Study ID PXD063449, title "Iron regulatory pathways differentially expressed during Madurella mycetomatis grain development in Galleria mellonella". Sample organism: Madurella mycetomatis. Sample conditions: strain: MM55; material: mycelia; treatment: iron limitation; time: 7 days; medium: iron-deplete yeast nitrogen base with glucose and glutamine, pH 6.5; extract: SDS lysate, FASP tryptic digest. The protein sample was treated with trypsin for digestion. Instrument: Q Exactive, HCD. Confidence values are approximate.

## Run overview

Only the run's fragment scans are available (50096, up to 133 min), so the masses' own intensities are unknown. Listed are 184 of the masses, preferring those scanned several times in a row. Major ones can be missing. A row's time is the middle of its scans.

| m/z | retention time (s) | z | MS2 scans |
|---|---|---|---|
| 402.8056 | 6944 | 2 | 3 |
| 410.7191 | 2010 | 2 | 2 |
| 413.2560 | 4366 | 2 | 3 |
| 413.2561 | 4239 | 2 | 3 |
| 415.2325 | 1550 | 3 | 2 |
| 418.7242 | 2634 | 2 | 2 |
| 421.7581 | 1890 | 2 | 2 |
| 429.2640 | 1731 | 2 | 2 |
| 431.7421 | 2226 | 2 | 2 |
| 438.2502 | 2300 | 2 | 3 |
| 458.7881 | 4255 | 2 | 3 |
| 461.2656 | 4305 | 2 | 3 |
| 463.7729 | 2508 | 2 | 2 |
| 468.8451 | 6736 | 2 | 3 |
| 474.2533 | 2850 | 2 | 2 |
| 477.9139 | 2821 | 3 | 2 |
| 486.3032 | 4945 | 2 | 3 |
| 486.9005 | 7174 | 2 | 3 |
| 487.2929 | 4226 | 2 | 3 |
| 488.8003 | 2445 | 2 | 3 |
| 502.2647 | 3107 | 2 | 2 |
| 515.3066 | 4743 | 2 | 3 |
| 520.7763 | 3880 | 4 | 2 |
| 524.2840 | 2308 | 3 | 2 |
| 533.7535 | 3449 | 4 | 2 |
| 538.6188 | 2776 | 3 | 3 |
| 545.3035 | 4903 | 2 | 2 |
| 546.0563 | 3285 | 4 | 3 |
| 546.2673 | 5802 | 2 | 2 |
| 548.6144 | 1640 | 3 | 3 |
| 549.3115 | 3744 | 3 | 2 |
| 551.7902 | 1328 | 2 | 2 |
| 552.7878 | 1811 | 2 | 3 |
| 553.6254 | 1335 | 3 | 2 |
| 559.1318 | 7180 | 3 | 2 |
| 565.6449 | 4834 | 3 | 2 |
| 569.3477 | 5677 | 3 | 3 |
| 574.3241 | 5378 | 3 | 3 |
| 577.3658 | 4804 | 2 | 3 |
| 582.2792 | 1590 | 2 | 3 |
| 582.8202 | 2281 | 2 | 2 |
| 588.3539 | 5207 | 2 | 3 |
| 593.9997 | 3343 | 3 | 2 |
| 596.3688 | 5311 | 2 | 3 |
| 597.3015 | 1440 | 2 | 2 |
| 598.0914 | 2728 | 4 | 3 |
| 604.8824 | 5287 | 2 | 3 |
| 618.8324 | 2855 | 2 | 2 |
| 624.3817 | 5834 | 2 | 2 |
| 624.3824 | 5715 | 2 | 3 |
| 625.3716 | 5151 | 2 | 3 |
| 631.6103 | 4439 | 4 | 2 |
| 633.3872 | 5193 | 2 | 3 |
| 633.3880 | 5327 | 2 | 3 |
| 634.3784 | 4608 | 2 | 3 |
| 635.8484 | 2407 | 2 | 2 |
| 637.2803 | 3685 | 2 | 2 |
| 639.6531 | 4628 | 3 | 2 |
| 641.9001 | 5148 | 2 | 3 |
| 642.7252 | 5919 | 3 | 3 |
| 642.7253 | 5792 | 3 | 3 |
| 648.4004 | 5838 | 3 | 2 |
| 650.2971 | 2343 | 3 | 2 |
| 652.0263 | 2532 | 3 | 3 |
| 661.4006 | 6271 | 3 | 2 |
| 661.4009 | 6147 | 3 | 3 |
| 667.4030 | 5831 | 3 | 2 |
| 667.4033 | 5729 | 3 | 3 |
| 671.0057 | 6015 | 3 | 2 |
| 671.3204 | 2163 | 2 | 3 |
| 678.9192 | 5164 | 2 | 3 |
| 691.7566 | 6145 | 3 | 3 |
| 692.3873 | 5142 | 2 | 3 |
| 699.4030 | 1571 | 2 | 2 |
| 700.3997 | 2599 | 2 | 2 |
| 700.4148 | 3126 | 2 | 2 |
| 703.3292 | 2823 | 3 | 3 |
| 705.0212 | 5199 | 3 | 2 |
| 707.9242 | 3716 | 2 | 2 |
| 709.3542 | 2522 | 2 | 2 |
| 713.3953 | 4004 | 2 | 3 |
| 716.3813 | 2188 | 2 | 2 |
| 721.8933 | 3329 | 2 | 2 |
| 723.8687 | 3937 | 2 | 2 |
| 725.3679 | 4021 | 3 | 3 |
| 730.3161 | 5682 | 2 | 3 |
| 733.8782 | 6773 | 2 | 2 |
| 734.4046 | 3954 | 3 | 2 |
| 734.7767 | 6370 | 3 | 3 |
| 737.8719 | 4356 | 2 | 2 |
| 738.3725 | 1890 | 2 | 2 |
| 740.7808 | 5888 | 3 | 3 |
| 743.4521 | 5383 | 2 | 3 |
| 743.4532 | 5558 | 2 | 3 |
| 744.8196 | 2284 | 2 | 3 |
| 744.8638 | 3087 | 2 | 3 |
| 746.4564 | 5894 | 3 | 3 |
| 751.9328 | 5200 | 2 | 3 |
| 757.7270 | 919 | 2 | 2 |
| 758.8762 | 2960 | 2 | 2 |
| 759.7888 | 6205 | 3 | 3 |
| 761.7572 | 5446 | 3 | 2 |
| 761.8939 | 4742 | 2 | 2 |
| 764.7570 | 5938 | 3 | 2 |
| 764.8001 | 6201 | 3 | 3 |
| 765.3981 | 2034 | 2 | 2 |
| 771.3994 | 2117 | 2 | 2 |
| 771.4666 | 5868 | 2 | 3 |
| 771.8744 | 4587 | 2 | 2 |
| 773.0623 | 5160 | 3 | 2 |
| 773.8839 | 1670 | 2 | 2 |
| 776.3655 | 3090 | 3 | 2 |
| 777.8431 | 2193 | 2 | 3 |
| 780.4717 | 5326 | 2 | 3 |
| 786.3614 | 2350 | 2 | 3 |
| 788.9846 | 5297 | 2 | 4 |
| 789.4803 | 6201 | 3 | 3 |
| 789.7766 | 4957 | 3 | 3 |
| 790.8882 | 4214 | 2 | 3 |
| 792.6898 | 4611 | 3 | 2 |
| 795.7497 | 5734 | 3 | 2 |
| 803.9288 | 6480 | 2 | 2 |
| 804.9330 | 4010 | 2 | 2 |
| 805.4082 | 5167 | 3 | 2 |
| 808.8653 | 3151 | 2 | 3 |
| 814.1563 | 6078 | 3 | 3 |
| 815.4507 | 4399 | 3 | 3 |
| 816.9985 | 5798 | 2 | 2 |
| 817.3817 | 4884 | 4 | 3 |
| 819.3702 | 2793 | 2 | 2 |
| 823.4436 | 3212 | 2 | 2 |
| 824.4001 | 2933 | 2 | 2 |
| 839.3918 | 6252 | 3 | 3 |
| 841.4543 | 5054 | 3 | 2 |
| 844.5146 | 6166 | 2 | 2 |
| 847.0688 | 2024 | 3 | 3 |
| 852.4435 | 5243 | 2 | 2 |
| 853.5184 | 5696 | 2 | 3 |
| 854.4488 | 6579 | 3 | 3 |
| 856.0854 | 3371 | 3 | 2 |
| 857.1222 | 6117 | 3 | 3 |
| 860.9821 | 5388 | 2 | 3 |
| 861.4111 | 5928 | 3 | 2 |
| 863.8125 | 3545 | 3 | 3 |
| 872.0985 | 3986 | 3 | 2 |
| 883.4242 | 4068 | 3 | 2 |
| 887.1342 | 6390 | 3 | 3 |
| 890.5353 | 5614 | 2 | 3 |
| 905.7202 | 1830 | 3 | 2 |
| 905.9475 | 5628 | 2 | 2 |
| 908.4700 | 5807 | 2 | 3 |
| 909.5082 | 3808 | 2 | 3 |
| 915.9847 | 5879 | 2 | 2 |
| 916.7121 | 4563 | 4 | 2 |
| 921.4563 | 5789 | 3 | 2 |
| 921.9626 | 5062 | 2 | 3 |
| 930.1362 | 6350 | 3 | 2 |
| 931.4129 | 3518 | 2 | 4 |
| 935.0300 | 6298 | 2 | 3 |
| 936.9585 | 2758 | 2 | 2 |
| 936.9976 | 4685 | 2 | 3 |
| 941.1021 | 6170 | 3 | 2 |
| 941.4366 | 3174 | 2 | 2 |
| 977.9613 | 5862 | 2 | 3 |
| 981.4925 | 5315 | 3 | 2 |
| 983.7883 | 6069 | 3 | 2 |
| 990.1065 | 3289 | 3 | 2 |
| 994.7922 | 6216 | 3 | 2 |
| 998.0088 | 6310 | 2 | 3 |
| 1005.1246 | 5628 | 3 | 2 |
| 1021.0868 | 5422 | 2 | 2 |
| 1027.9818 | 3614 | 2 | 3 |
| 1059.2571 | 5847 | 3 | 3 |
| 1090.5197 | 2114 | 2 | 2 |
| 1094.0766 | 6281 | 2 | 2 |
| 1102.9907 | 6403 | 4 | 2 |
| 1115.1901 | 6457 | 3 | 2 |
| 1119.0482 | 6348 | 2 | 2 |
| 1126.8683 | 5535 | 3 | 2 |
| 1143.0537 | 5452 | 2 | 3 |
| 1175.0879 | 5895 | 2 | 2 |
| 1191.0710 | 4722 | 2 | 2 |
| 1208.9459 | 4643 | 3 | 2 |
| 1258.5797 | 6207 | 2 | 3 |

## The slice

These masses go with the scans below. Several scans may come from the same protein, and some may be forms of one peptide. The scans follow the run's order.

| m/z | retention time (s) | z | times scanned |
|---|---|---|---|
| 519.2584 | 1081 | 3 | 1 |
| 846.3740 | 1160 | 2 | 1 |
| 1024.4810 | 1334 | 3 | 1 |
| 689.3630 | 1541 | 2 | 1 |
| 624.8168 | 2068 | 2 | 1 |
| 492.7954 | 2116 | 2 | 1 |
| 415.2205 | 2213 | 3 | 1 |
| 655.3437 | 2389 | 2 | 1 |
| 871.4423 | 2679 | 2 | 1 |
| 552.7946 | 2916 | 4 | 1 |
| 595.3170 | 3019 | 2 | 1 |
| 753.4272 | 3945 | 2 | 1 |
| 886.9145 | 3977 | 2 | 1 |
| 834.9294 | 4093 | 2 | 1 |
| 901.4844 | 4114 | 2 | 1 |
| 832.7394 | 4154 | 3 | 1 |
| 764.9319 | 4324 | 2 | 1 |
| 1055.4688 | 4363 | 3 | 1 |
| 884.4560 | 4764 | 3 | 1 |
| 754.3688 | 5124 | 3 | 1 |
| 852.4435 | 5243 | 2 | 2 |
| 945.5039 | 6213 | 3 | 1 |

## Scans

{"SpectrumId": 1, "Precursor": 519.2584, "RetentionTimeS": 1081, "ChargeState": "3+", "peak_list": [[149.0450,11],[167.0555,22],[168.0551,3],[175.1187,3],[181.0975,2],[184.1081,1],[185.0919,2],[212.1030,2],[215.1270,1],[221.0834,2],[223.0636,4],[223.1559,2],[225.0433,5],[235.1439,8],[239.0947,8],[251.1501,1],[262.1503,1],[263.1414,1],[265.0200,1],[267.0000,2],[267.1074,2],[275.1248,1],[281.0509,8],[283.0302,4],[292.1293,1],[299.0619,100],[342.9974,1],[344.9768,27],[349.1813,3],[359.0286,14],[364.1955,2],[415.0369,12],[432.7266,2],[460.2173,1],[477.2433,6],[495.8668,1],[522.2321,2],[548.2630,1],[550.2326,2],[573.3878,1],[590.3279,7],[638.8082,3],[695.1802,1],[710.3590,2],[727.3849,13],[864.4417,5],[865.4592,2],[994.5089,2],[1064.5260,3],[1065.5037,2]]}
Peptide: VYQTAEHHIQSSR
Match probability: 99%
Competing matches: n/a
From: Small ribosomal subunit protein mS23 (MMYC01_209523, A0A175VQT0)
Explained peaks: 175.1187 (y1); 262.1503 (y2); 349.1813 (y3); 477.2433 (y4); 590.3279 (y5); 727.3849 (y6); 364.1955 (y6++); 864.4417 (y7); 432.7266 (y7++); 1064.5260 (y9); 263.1414 (b2); 460.2173 (y4-NH3); 710.3590 (y6-NH3); 638.8082 (b11-H2O++); 235.1439 (a2)

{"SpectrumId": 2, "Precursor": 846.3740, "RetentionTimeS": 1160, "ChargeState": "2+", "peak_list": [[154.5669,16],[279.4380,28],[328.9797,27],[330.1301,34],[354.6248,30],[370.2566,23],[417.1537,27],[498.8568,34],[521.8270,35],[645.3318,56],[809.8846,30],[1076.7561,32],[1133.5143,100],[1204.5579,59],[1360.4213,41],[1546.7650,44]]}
Peptide: SAEEAAGNTTDAAAEQR
Match probability: 90%
Competing matches: n/a
From: Mechanosensitive ion channel protein 9 (MMYC01_202032, A0A175WD15)
Explained peaks: 645.3318 (y6); 1133.5143 (y11); 1204.5579 (y12); 417.1537 (b4); 330.1301 (internal AEE)

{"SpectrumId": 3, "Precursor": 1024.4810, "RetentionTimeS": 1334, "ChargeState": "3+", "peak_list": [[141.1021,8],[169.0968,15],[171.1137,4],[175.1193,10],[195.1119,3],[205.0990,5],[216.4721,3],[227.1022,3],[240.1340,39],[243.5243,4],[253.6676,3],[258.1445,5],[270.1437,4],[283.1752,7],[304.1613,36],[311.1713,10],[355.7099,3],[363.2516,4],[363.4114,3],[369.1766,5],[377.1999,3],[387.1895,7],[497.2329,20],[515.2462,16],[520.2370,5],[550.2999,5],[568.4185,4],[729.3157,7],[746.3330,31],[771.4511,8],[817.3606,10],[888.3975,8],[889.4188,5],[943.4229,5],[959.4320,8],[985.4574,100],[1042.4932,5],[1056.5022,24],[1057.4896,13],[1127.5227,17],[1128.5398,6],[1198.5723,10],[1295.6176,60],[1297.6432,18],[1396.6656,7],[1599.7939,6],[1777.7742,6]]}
Peptide: [+42.0106]-SEKQPETTKSEADTTTPAAAPAAPETDER
Match probability: 98%
Competing matches: n/a
From: Demethylmenaquinone methyltransferase (MMYC01_209823, A0A175VRC5)
Explained peaks: 175.1193 (y1); 304.1613 (y2); 520.2370 (y4); 746.3330 (y6); 817.3606 (y7); 888.3975 (y8); 985.4574 (y9); 1056.5022 (y10); 1127.5227 (y11); 1198.5723 (y12); 1295.6176 (y13); 1396.6656 (y14); 387.1895 (b3); 515.2462 (b4); 943.4229 (b8); 729.3157 (y6-NH3); 369.1766 (b3-H2O); 497.2329 (b4-H2O); 141.1021 (internal PA-CO); 169.0968 (internal PA); 227.1022 (internal PE); 240.1340 (internal PAA); 258.1445 (internal EK); 270.1437 (internal TPA); 311.1713 (internal PAAA)

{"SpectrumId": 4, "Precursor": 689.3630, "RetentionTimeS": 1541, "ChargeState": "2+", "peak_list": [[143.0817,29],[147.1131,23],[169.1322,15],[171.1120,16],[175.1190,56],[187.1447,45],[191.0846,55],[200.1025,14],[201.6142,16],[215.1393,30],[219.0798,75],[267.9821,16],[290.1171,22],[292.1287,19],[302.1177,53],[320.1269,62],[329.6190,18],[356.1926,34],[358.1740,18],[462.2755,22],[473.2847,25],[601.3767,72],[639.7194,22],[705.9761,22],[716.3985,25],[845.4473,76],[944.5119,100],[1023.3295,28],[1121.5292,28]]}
Peptide: SMTIVEDGIQRK isolated at M+1
Match probability: 99%
Competing matches: n/a
From: Demethylmenaquinone methyltransferase (MMYC01_209823, A0A175VRC5)
Explained peaks: 147.1131 (y1); 601.3767 (y5); 716.3985 (y6); 845.4473 (y7); 944.5119 (y8); 219.0798 (b2); 320.1269 (b3); 302.1177 (b3-H2O); 191.0846 (a2); 292.1287 (a3); 171.1120 (internal GI); 187.1447 (internal TI-CO); 215.1393 (internal TI)

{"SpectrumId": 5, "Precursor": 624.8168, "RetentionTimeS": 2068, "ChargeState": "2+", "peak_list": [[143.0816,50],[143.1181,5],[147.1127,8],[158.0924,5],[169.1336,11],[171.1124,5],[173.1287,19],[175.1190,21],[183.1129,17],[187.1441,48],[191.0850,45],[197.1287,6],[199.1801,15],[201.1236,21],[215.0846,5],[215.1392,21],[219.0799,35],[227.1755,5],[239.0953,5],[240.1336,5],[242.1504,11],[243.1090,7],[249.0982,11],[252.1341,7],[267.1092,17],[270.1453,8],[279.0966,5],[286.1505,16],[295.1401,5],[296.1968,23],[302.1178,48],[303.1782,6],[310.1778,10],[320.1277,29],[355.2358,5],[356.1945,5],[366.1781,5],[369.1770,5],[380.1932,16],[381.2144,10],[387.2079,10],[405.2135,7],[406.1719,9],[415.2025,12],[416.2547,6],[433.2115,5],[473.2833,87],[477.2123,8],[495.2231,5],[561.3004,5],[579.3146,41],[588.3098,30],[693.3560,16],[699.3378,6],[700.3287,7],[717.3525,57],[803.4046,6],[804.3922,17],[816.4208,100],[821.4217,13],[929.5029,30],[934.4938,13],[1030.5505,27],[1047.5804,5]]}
Peptide: SMTIVEDGIQR
Match probability: 99%
Competing matches: n/a
From: Demethylmenaquinone methyltransferase (MMYC01_209823, A0A175VRC5)
Explained peaks: 175.1190 (y1); 303.1782 (y2); 473.2833 (y4); 588.3098 (y5); 717.3525 (y6); 816.4208 (y7); 929.5029 (y8); 1030.5505 (y9); 219.0799 (b2); 320.1277 (b3); 433.2115 (b4); 158.0924 (y1-NH3); 286.1505 (y2-NH3); 699.3378 (y6-H2O); 700.3287 (y6-NH3); 302.1178 (b3-H2O); 415.2025 (b4-H2O); 191.0850 (a2); 405.2135 (a4); 143.1181 (internal GI-CO); 171.1124 (internal GI); 187.1441 (internal TI-CO); 197.1287 (internal TI-H2O); 215.1392 (internal TI); 242.1504 (internal IQ)

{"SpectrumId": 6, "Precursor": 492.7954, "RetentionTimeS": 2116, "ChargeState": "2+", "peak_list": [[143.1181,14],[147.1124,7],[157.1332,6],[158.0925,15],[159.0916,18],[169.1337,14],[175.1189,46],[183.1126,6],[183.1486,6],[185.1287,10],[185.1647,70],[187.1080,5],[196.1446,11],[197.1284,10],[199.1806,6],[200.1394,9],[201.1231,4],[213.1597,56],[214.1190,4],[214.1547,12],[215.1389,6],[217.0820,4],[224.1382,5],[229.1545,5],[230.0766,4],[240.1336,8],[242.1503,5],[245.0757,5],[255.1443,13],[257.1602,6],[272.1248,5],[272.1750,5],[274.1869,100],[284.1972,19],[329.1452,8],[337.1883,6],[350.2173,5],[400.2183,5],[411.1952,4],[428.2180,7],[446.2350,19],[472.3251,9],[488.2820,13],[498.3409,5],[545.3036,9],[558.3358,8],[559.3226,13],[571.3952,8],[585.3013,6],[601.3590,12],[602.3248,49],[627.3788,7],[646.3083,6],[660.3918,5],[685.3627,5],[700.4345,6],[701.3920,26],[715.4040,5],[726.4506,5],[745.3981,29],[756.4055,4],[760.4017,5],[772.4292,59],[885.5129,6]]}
Peptide: VLAVGGVDVR
Match probability: 99%
Competing matches: n/a
From: 2,4-dienoyl-CoA reductase [(3E)-enoyl-CoA-producing] (MMYC01_202210, A0A175WDL3)
Explained peaks: 175.1189 (y1); 274.1869 (y2); 488.2820 (y4); 545.3036 (y5); 602.3248 (y6); 701.3920 (y7); 772.4292 (y8); 885.5129 (y9); 213.1597 (b2); 284.1972 (b3); 158.0925 (y1-NH3); 257.1602 (y2-NH3); 585.3013 (y6-NH3); 185.1647 (a2); 157.1332 (internal LA-CO); 185.1287 (internal LA); 214.1190 (internal VGG); 272.1248 (internal GVD); 329.1452 (internal GGVD)

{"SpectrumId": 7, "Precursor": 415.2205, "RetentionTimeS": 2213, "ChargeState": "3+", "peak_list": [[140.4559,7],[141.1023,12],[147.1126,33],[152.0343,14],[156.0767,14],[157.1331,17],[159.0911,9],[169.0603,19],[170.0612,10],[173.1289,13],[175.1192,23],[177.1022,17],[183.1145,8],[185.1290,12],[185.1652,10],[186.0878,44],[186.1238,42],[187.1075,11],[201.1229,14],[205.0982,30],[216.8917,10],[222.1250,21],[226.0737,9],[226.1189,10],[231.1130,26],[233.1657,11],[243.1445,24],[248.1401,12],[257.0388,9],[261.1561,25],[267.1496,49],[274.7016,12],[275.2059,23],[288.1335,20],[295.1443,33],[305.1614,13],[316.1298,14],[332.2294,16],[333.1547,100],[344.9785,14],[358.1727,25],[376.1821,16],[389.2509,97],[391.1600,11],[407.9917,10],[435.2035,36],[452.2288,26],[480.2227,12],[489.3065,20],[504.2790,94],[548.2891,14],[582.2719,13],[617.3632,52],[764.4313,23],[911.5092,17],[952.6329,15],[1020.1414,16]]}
Peptide: FGQFFIDGGKK
Match probability: 99%
Competing matches: n/a
From: Demethylmenaquinone methyltransferase (MMYC01_209823, A0A175VRC5)
Explained peaks: 147.1126 (y1); 275.2059 (y2); 332.2294 (y3); 389.2509 (y4); 504.2790 (y5); 617.3632 (y6); 764.4313 (y7); 911.5092 (y8); 205.0982 (b2); 333.1547 (b3); 480.2227 (b4); 316.1298 (b3-NH3); 177.1022 (a2); 305.1614 (a3); 452.2288 (a4); 186.0878 (internal GQ); 186.1238 (internal GK); 243.1445 (internal GGK); 267.1496 (internal FF-CO); 295.1443 (internal FF); 358.1727 (internal DGGK)

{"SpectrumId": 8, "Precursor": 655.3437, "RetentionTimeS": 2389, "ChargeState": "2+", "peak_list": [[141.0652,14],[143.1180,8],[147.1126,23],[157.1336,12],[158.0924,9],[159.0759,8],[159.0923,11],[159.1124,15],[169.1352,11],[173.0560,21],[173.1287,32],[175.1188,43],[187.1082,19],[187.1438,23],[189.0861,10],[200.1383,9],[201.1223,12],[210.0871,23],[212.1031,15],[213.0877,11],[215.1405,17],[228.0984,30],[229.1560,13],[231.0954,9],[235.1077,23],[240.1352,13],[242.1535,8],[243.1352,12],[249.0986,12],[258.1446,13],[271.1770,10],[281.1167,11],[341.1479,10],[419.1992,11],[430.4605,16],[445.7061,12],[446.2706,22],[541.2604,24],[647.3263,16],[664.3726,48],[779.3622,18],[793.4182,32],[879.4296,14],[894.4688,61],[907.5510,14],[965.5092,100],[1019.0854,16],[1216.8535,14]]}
Peptide: GTSVATEAFGTIR
Match probability: 99%
Competing matches: n/a
From: ABC transporter B family member 2 (MMYC01_200542, A0A175WH79)
Explained peaks: 175.1188 (y1); 446.2706 (y4); 664.3726 (y6); 793.4182 (y7); 894.4688 (y8); 965.5092 (y9); 159.0759 (b2); 158.0924 (y1-NH3); 271.1770 (y2-NH3); 141.0652 (b2-H2O); 228.0984 (b3-H2O); 159.1124 (internal SV-CO); 187.1082 (internal SV); 187.1438 (internal TI-CO); 189.0861 (internal TS); 213.0877 (internal TE-H2O); 215.1405 (internal TI); 231.0954 (internal TE); 240.1352 (internal SVA-H2O); 258.1446 (internal SVA)

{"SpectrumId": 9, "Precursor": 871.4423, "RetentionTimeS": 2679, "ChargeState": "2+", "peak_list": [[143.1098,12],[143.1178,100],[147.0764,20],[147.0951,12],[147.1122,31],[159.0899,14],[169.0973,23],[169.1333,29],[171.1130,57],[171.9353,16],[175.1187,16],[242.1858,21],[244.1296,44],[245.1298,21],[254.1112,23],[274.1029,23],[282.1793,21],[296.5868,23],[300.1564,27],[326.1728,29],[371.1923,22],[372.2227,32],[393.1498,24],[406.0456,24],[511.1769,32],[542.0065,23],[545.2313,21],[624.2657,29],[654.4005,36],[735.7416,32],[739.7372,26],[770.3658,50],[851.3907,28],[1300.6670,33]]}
Peptide: GIEAAGFVNIHEEDIK
Match probability: 85%
Competing matches: anything else 15%
From: Demethylmenaquinone methyltransferase (MMYC01_209823, A0A175VRC5)
Explained peaks: 147.1122 (y1); 770.3658 (y6); 1300.6670 (y11); 171.1130 (b2); 300.1564 (b3); 371.1923 (b4); 242.1858 (y2-H2O); 143.1178 (a2); 511.1769 (internal HEED)

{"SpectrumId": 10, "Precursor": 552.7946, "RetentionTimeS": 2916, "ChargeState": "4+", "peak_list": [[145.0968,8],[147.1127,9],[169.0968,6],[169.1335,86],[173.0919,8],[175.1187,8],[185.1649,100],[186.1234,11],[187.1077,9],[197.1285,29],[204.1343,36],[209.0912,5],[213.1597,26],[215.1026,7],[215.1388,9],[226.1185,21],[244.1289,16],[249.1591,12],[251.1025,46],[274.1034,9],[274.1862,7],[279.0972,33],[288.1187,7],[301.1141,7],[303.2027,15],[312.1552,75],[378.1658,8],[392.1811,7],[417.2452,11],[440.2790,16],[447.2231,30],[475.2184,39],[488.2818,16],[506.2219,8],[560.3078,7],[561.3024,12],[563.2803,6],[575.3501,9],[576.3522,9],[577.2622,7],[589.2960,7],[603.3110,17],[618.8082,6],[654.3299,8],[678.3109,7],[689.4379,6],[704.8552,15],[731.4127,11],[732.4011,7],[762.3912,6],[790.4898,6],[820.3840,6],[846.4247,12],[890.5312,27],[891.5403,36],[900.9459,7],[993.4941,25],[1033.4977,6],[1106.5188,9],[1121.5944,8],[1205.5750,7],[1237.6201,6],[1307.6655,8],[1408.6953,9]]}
Peptide: no peptide assigned

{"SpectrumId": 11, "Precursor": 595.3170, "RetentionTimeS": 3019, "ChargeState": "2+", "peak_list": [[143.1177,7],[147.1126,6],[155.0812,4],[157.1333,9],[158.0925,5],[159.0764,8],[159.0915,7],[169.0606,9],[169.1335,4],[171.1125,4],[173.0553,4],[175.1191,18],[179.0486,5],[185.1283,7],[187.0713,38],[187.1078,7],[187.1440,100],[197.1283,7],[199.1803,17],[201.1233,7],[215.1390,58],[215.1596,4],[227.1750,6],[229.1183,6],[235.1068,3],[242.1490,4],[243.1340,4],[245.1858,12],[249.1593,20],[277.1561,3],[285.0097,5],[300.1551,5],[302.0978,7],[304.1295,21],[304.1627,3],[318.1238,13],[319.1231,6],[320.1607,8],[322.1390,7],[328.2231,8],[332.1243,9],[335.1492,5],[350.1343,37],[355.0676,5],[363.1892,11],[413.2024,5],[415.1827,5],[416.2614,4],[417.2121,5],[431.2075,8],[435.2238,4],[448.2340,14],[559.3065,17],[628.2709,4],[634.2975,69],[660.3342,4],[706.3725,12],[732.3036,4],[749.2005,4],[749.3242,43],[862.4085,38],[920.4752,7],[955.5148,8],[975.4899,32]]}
Peptide: TLLLDGELC[+57.0215]R
Match probability: 99%
Competing matches: n/a
From: Demethylmenaquinone methyltransferase (MMYC01_209823, A0A175VRC5)
Explained peaks: 175.1191 (y1); 335.1492 (y2); 448.2340 (y3); 634.2975 (y5); 749.3242 (y6); 862.4085 (y7); 975.4899 (y8); 215.1390 (b2); 328.2231 (b3); 158.0925 (y1-NH3); 318.1238 (y2-NH3); 431.2075 (y3-NH3); 732.3036 (y6-NH3); 197.1283 (b2-H2O); 187.1440 (a2); 159.0764 (internal GE-CO); 169.0606 (internal GE-H2O); 173.0553 (internal DG); 187.0713 (internal GE); 199.1803 (internal LL-CO); 201.1233 (internal LD-CO); 227.1750 (internal LL); 229.1183 (internal LD); 243.1340 (internal EL); 300.1551 (internal GEL); 302.0978 (internal DGE); 415.1827 (internal LDGE)

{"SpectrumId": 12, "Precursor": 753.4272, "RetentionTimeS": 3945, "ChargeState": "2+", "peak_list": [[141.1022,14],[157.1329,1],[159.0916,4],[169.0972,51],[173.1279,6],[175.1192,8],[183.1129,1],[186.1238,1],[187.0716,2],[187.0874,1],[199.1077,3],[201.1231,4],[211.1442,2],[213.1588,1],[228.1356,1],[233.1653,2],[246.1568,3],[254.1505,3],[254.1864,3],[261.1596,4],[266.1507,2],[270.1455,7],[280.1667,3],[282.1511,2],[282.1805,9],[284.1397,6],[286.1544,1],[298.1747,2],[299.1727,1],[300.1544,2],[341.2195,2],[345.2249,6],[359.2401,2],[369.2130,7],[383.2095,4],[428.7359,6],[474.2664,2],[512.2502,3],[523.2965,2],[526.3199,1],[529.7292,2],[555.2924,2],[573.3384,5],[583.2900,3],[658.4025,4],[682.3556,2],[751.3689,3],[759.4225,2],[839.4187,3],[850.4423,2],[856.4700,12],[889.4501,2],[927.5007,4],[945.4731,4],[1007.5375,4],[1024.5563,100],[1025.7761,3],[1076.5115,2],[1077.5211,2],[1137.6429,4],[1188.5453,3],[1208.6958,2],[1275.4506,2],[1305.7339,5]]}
Peptide: VTPAIPAPWVEAVR
Match probability: 99%
Competing matches: n/a
From: Small ribosomal subunit protein mS23 (MMYC01_209523, A0A175VQT0)
Explained peaks: 175.1192 (y1); 345.2249 (y3); 474.2664 (y4); 573.3384 (y5); 759.4225 (y6); 856.4700 (y7); 428.7359 (y7++); 927.5007 (y8); 1024.5563 (y9); 1137.6429 (y10); 1208.6958 (y11); 1305.7339 (y12); 201.1231 (b2); 298.1747 (b3); 369.2130 (b4); 1007.5375 (y9-NH3); 183.1129 (b2-H2O); 280.1667 (b3-H2O); 173.1279 (a2); 341.2195 (a4); 141.1022 (internal PA-CO); 169.0972 (internal PA); 199.1077 (internal TP); 211.1442 (internal IP); 266.1507 (internal PAP); 270.1455 (internal TPA); 282.1805 (internal PAI); 284.1397 (internal PW); 286.1544 (internal WV); 300.1544 (internal VEA); 383.2095 (internal PWV); 512.2502 (internal PWVE); 583.2900 (internal PWVEA); 682.3556 (internal PWVEAV); 159.0916 (imm. W)

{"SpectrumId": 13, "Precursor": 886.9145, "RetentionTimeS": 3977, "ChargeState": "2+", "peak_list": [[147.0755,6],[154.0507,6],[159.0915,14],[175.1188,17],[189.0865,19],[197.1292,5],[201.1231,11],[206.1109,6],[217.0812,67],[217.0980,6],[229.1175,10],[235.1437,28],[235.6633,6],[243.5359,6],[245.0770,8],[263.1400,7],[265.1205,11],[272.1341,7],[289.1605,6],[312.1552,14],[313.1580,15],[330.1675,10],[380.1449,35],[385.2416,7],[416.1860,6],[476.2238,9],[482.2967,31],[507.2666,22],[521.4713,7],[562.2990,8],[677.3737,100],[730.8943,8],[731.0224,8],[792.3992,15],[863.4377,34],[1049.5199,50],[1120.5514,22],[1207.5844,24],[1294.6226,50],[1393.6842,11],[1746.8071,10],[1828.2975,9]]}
Peptide: SEYVSSAWADGIFANR
Match probability: 99%
Competing matches: n/a
From: 2,4-dienoyl-CoA reductase [(3E)-enoyl-CoA-producing] (MMYC01_202210, A0A175WDL3)
Explained peaks: 175.1188 (y1); 289.1605 (y2); 507.2666 (y4); 677.3737 (y6); 792.3992 (y7); 863.4377 (y8); 1049.5199 (y9); 1120.5514 (y10); 1207.5844 (y11); 1294.6226 (y12); 1393.6842 (y13); 217.0812 (b2); 380.1449 (b3); 272.1341 (y2-NH3); 189.0865 (a2); 235.1437 (internal YV-CO); 263.1400 (internal YV); 159.0915 (imm. W)

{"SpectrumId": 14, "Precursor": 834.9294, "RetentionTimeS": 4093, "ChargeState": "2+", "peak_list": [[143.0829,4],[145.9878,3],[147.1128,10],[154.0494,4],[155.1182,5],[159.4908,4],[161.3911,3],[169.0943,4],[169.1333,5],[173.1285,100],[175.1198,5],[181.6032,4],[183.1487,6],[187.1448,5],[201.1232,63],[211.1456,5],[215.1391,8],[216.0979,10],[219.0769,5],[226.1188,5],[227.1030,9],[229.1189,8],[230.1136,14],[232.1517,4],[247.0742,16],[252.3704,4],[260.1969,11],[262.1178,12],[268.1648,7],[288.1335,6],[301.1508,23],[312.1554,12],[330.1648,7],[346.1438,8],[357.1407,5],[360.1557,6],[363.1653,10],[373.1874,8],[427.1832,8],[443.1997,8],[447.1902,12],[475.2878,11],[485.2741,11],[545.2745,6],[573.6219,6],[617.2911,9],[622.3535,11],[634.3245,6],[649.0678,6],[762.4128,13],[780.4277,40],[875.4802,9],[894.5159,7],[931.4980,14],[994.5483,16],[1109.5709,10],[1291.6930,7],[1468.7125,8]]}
Peptide: TVMDIDTIGTFNTLK
Match probability: 99%
Competing matches: n/a
From: 2,4-dienoyl-CoA reductase [(3E)-enoyl-CoA-producing] (MMYC01_202210, A0A175WDL3)
Explained peaks: 147.1128 (y1); 260.1969 (y2); 475.2878 (y4); 622.3535 (y5); 780.4277 (y7); 994.5483 (y9); 1109.5709 (y10); 1468.7125 (y13); 201.1232 (b2); 447.1902 (b4); 762.4128 (y7-H2O); 173.1285 (a2); 187.1448 (internal TI-CO); 215.1391 (internal TI); 216.0979 (internal NT); 229.1189 (internal DI); 247.0742 (internal MD); 262.1178 (internal FN); 312.1554 (internal IDT-H2O); 330.1648 (internal IDT); 346.1438 (internal VMD); 360.1557 (internal MDI); 363.1653 (internal TFN)

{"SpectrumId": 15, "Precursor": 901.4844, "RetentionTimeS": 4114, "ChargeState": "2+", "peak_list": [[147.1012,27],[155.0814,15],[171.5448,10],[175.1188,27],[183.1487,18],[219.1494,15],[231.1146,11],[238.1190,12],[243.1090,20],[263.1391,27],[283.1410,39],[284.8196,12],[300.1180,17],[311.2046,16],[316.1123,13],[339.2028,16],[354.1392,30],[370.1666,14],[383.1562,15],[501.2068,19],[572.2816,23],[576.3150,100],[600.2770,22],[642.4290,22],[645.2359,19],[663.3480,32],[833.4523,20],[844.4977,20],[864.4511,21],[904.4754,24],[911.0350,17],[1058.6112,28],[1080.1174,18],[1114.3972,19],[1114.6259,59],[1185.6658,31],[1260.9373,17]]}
Peptide: GAAGNFVAPIAGLSPNAFK
Match probability: 90%
Competing matches: n/a
From: 2,4-dienoyl-CoA reductase [(3E)-enoyl-CoA-producing] (MMYC01_202210, A0A175WDL3)
Explained peaks: 576.3150 (y5); 663.3480 (y6); 833.4523 (y8); 1114.6259 (y11); 1185.6658 (y12); 354.1392 (b5-NH3); 501.2068 (b6-NH3); 600.2770 (b7-NH3); 243.1090 (internal AGN); 283.1410 (internal PNA); 339.2028 (internal PIAG)

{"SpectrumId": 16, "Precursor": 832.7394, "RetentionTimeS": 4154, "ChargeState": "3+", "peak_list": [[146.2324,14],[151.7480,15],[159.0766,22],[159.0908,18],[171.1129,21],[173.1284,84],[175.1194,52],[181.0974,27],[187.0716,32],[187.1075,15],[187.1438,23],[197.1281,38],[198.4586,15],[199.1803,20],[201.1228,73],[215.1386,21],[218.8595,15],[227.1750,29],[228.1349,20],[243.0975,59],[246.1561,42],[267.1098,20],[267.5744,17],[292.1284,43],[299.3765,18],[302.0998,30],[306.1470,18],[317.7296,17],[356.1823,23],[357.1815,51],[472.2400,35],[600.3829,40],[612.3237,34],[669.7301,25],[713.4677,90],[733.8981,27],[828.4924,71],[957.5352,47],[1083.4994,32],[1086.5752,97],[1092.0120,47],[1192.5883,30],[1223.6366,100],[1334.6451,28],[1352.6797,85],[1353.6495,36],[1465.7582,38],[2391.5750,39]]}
Peptide: LSLGEDTGEELEHEEDLGAILAR
Match probability: 99%
Competing matches: n/a
From: ABC transporter B family member 2 (MMYC01_200542, A0A175WH79)
Explained peaks: 175.1194 (y1); 246.1561 (y2); 600.3829 (y6); 713.4677 (y7); 828.4924 (y8); 957.5352 (y9); 1086.5752 (y10); 1223.6366 (y11); 612.3237 (y11++); 1352.6797 (y12); 1465.7582 (y13); 1092.0120 (y20++); 201.1228 (b2); 1083.4994 (y20-NH3++); 173.1284 (a2); 159.0766 (internal TG); 171.1129 (internal LG); 187.0716 (internal GE); 199.1803 (internal IL-CO); 227.1750 (internal IL); 267.1098 (internal EH); 302.0998 (internal GED)

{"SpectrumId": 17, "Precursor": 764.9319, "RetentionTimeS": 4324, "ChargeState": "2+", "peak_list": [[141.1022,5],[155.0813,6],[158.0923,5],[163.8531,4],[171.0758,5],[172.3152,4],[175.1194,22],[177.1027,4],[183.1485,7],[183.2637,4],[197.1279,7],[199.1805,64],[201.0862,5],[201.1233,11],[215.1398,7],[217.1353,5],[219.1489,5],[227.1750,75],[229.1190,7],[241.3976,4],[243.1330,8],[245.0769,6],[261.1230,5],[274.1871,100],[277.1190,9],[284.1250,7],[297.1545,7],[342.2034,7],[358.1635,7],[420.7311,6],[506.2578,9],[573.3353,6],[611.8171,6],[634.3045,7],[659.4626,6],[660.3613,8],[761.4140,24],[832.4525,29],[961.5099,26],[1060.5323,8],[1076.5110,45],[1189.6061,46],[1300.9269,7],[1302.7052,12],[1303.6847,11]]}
Peptide: ILILDEATSAIDVR
Match probability: 99%
Competing matches: n/a
From: ABC transporter B family member 2 (MMYC01_200542, A0A175WH79)
Explained peaks: 175.1194 (y1); 274.1871 (y2); 573.3353 (y5); 660.3613 (y6); 761.4140 (y7); 832.4525 (y8); 1189.6061 (y11); 227.1750 (b2); 158.0923 (y1-NH3); 199.1805 (a2); 201.0862 (internal EA); 201.1233 (internal LD-CO); 229.1190 (internal LD); 245.0769 (internal DE); 342.2034 (internal ILD); 358.1635 (internal LDE)

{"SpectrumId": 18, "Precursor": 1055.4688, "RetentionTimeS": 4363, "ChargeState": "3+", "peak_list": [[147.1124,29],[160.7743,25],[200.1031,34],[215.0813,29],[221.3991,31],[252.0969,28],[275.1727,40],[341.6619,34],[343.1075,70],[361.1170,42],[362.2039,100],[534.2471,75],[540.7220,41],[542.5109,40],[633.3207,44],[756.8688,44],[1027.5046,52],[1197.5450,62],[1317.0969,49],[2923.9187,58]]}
Peptide: EAC[+57.0215]AQSFADEFIDRLPDGYDTQVGDSGAK isolated at M+2
Match probability: 80%
Competing matches: EAC[+57.0215]AQ[+0.9840]SFADEFIDRLPDGYDTQVGDSGAK isolated at M+1 10%
The extra dalton could be deamidation or an isotope peak.
From: ABC transporter B family member 2 (MMYC01_200542, A0A175WH79)
Explained peaks, taking the likeliest candidate: 147.1124 (y1); 275.1727 (y3); 362.2039 (y4); 534.2471 (y6); 633.3207 (y7); 1197.5450 (y12); 1027.5046 (y19++); 361.1170 (b3); 343.1075 (b3-H2O); 200.1031 (internal AQ)

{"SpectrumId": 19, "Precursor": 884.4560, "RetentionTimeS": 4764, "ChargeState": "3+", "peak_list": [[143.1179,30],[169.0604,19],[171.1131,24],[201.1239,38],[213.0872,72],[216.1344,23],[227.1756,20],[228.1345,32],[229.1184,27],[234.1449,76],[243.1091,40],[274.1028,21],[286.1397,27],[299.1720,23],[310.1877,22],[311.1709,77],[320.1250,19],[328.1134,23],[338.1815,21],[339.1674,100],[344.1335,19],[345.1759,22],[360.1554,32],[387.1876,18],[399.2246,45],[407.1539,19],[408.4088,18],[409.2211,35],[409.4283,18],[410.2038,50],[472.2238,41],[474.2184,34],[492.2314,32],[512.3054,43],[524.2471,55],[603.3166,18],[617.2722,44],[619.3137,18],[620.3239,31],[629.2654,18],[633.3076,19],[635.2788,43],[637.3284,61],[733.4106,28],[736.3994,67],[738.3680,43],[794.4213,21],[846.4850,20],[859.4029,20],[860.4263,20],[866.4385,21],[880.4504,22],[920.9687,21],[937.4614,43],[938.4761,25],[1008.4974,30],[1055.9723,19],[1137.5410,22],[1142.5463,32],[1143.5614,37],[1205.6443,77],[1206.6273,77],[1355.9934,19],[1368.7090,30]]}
Peptide: QGGLAVGLDPDMKYPDFLLSGEISK isolated at M+1
Match probability: 90%
Competing matches: n/a
From: 2,4-dienoyl-CoA reductase [(3E)-enoyl-CoA-producing] (MMYC01_202210, A0A175WDL3)
Explained peaks: 234.1449 (y2); 620.3239 (y6); 733.4106 (y7); 846.4850 (y8); 1205.6443 (y11); 603.3166 (y11++); 1368.7090 (y12); 243.1091 (b3); 216.1344 (y2-H2O); 169.0604 (b2-NH3); 338.1815 (b4-H2O); 339.1674 (b4-NH3); 409.2211 (b5-H2O); 410.2038 (b5-NH3); 633.3076 (b13-NH3++); 1143.5614 (b22-H2O++); 228.1345 (internal GGL); 274.1028 (internal SGE); 286.1397 (internal GLD); 299.1720 (internal GGLA); 328.1134 (internal DPD); 360.1554 (internal PDF); 387.1876 (internal LSGE); 472.2238 (internal PDMK)

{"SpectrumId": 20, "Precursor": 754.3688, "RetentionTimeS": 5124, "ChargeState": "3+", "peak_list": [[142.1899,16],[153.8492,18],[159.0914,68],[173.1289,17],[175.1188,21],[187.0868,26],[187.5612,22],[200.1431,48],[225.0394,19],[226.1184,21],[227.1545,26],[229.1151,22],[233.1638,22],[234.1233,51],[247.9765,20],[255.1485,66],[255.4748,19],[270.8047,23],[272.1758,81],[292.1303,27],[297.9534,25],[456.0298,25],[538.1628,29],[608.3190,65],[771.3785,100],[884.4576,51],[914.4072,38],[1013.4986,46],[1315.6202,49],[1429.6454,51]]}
Peptide: WLFGSIKDWDELYAQAYR
Match probability: 90%
Competing matches: n/a
From: Demethylmenaquinone methyltransferase (MMYC01_209823, A0A175VRC5)
Explained peaks: 175.1188 (y1); 608.3190 (y5); 771.3785 (y6); 884.4576 (y7); 1013.4986 (y8); 1429.6454 (y11); 272.1758 (a2); 292.1303 (internal FGS); 159.0914 (imm. W)

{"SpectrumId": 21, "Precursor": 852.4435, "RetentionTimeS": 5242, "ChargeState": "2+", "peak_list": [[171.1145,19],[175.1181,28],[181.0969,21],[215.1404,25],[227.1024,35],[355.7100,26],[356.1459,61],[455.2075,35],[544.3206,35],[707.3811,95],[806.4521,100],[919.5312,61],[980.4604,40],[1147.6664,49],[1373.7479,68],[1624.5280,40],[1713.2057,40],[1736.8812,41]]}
Peptide: GWSPEEVIVYAANLR
Match probability: 99%
Competing matches: n/a
From: Demethylmenaquinone methyltransferase (MMYC01_209823, A0A175VRC5)
Explained peaks: 175.1181 (y1); 544.3206 (y5); 707.3811 (y6); 806.4521 (y7); 919.5312 (y8); 1147.6664 (y10); 1373.7479 (y12); 227.1024 (internal PE); 356.1459 (internal PEE)

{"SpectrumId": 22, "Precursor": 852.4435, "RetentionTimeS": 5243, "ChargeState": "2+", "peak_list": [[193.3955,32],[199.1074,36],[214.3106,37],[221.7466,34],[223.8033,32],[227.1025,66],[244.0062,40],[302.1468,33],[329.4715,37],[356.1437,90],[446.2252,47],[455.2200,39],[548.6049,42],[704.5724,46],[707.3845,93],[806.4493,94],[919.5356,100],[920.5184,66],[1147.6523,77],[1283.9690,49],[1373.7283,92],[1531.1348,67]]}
Same precursor as scan 21 and at about the same time. Recurring here: that scan's y6, y7, y8, y10 and y12.
Peptide: GWSPEEVIVYAANLR
Match probability: 90%
Competing matches: n/a
From: Demethylmenaquinone methyltransferase (MMYC01_209823, A0A175VRC5)
Explained peaks: 707.3845 (y6); 806.4493 (y7); 919.5356 (y8); 1147.6523 (y10); 1373.7283 (y12); 356.1437 (internal PEE)

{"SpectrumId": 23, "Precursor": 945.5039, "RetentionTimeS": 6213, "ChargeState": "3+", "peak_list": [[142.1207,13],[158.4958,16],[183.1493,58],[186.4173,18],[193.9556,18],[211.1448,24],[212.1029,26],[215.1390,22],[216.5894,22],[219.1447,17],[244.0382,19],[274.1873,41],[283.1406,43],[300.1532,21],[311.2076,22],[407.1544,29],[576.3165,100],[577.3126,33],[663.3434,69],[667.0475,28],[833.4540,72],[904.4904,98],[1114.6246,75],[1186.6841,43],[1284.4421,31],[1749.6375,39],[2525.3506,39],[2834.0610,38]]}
Peptide: ELGAIDYVVAGAAGNFVAPIAGLSPNAFK isolated at M+2
Match probability: 60%
Competing matches: anything else 40%
From: 2,4-dienoyl-CoA reductase [(3E)-enoyl-CoA-producing] (MMYC01_202210, A0A175WDL3), if the peptide is right
Explained peaks: 576.3165 (y5); 663.3434 (y6); 833.4540 (y8); 904.4904 (y9); 1114.6246 (y11); 300.1532 (b3); 215.1390 (a2); 183.1493 (internal PI-CO); 211.1448 (internal PI); 212.1029 (internal PN); 283.1406 (internal PNA)

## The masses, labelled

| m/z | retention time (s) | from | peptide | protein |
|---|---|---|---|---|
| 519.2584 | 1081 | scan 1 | VYQTAEHHIQSSR | Small ribosomal subunit protein mS23 (A0A175VQT0) |
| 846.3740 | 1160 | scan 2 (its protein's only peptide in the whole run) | SAEEAAGNTTDAAAEQR | Mechanosensitive ion channel protein 9 (A0A175WD15) (rests on one peptide) |
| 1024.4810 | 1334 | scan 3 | [+42.0106]-SEKQPETTKSEADTTTPAAAPAAPETDER | Demethylmenaquinone methyltransferase (A0A175VRC5) |
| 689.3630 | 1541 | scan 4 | SMTIVEDGIQRK isolated at M+1 | Demethylmenaquinone methyltransferase (A0A175VRC5) |
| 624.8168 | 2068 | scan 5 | SMTIVEDGIQR | Demethylmenaquinone methyltransferase (A0A175VRC5) |
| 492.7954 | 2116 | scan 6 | VLAVGGVDVR | 2,4-dienoyl-CoA reductase [(3E)-enoyl-CoA-producing] (A0A175WDL3) |
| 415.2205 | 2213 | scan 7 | FGQFFIDGGKK | Demethylmenaquinone methyltransferase (A0A175VRC5) |
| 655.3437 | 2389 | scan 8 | GTSVATEAFGTIR | ABC transporter B family member 2 (A0A175WH79) |
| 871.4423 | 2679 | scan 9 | GIEAAGFVNIHEEDIK | Demethylmenaquinone methyltransferase (A0A175VRC5) |
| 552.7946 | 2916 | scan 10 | unknown | - |
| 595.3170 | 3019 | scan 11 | TLLLDGELC[+57.0215]R | Demethylmenaquinone methyltransferase (A0A175VRC5) |
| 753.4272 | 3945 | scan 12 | VTPAIPAPWVEAVR | Small ribosomal subunit protein mS23 (A0A175VQT0) |
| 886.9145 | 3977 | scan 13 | SEYVSSAWADGIFANR | 2,4-dienoyl-CoA reductase [(3E)-enoyl-CoA-producing] (A0A175WDL3) |
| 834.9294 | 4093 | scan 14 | TVMDIDTIGTFNTLK | 2,4-dienoyl-CoA reductase [(3E)-enoyl-CoA-producing] (A0A175WDL3) |
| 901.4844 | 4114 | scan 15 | GAAGNFVAPIAGLSPNAFK | 2,4-dienoyl-CoA reductase [(3E)-enoyl-CoA-producing] (A0A175WDL3) |
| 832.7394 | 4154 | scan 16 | LSLGEDTGEELEHEEDLGAILAR | ABC transporter B family member 2 (A0A175WH79) |
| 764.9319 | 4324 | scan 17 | ILILDEATSAIDVR | ABC transporter B family member 2 (A0A175WH79) |
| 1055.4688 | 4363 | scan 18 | EAC[+57.0215]AQSFADEFIDRLPDGYDTQVGDSGAK isolated at M+2 (uncertain) | ABC transporter B family member 2 (A0A175WH79) |
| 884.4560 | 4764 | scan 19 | QGGLAVGLDPDMKYPDFLLSGEISK isolated at M+1 | 2,4-dienoyl-CoA reductase [(3E)-enoyl-CoA-producing] (A0A175WDL3) |
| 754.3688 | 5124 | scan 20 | WLFGSIKDWDELYAQAYR | Demethylmenaquinone methyltransferase (A0A175VRC5) |
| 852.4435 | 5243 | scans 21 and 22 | GWSPEEVIVYAANLR | Demethylmenaquinone methyltransferase (A0A175VRC5) |
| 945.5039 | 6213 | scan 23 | ELGAIDYVVAGAAGNFVAPIAGLSPNAFK isolated at M+2 (uncertain) | 2,4-dienoyl-CoA reductase [(3E)-enoyl-CoA-producing] (A0A175WDL3), if the peptide is right |

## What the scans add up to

- Scans 1 and 12: 2 peptides of Small ribosomal subunit protein mS23 (MMYC01_209523, A0A175VQT0). These scans cover residues 12-24 and 29-42 of its 133 residues.
- Scans 3, 4, 5, 7, 9, 11, 20, 21 and 22: 8 peptides of Demethylmenaquinone methyltransferase (MMYC01_209823, A0A175VRC5). These scans cover residues 2-30, 114-123, 198-215, 248-258, 262-289 and 328-342 of its 365 residues.
- Scans 6, 13, 14, 15 and 19: 5 peptides of 2,4-dienoyl-CoA reductase [(3E)-enoyl-CoA-producing] (MMYC01_202210, A0A175WDL3). These scans cover residues 6-21, 73-82, 107-140 and 281-305 of its 317 residues. Scan 23 may belong here too.
- Scans 8, 16, 17 and 18: 4 peptides of ABC transporter B family member 2 (MMYC01_200542, A0A175WH79). These scans cover residues 249-261, 567-595, 616-629 and 697-719 of its 1326 residues.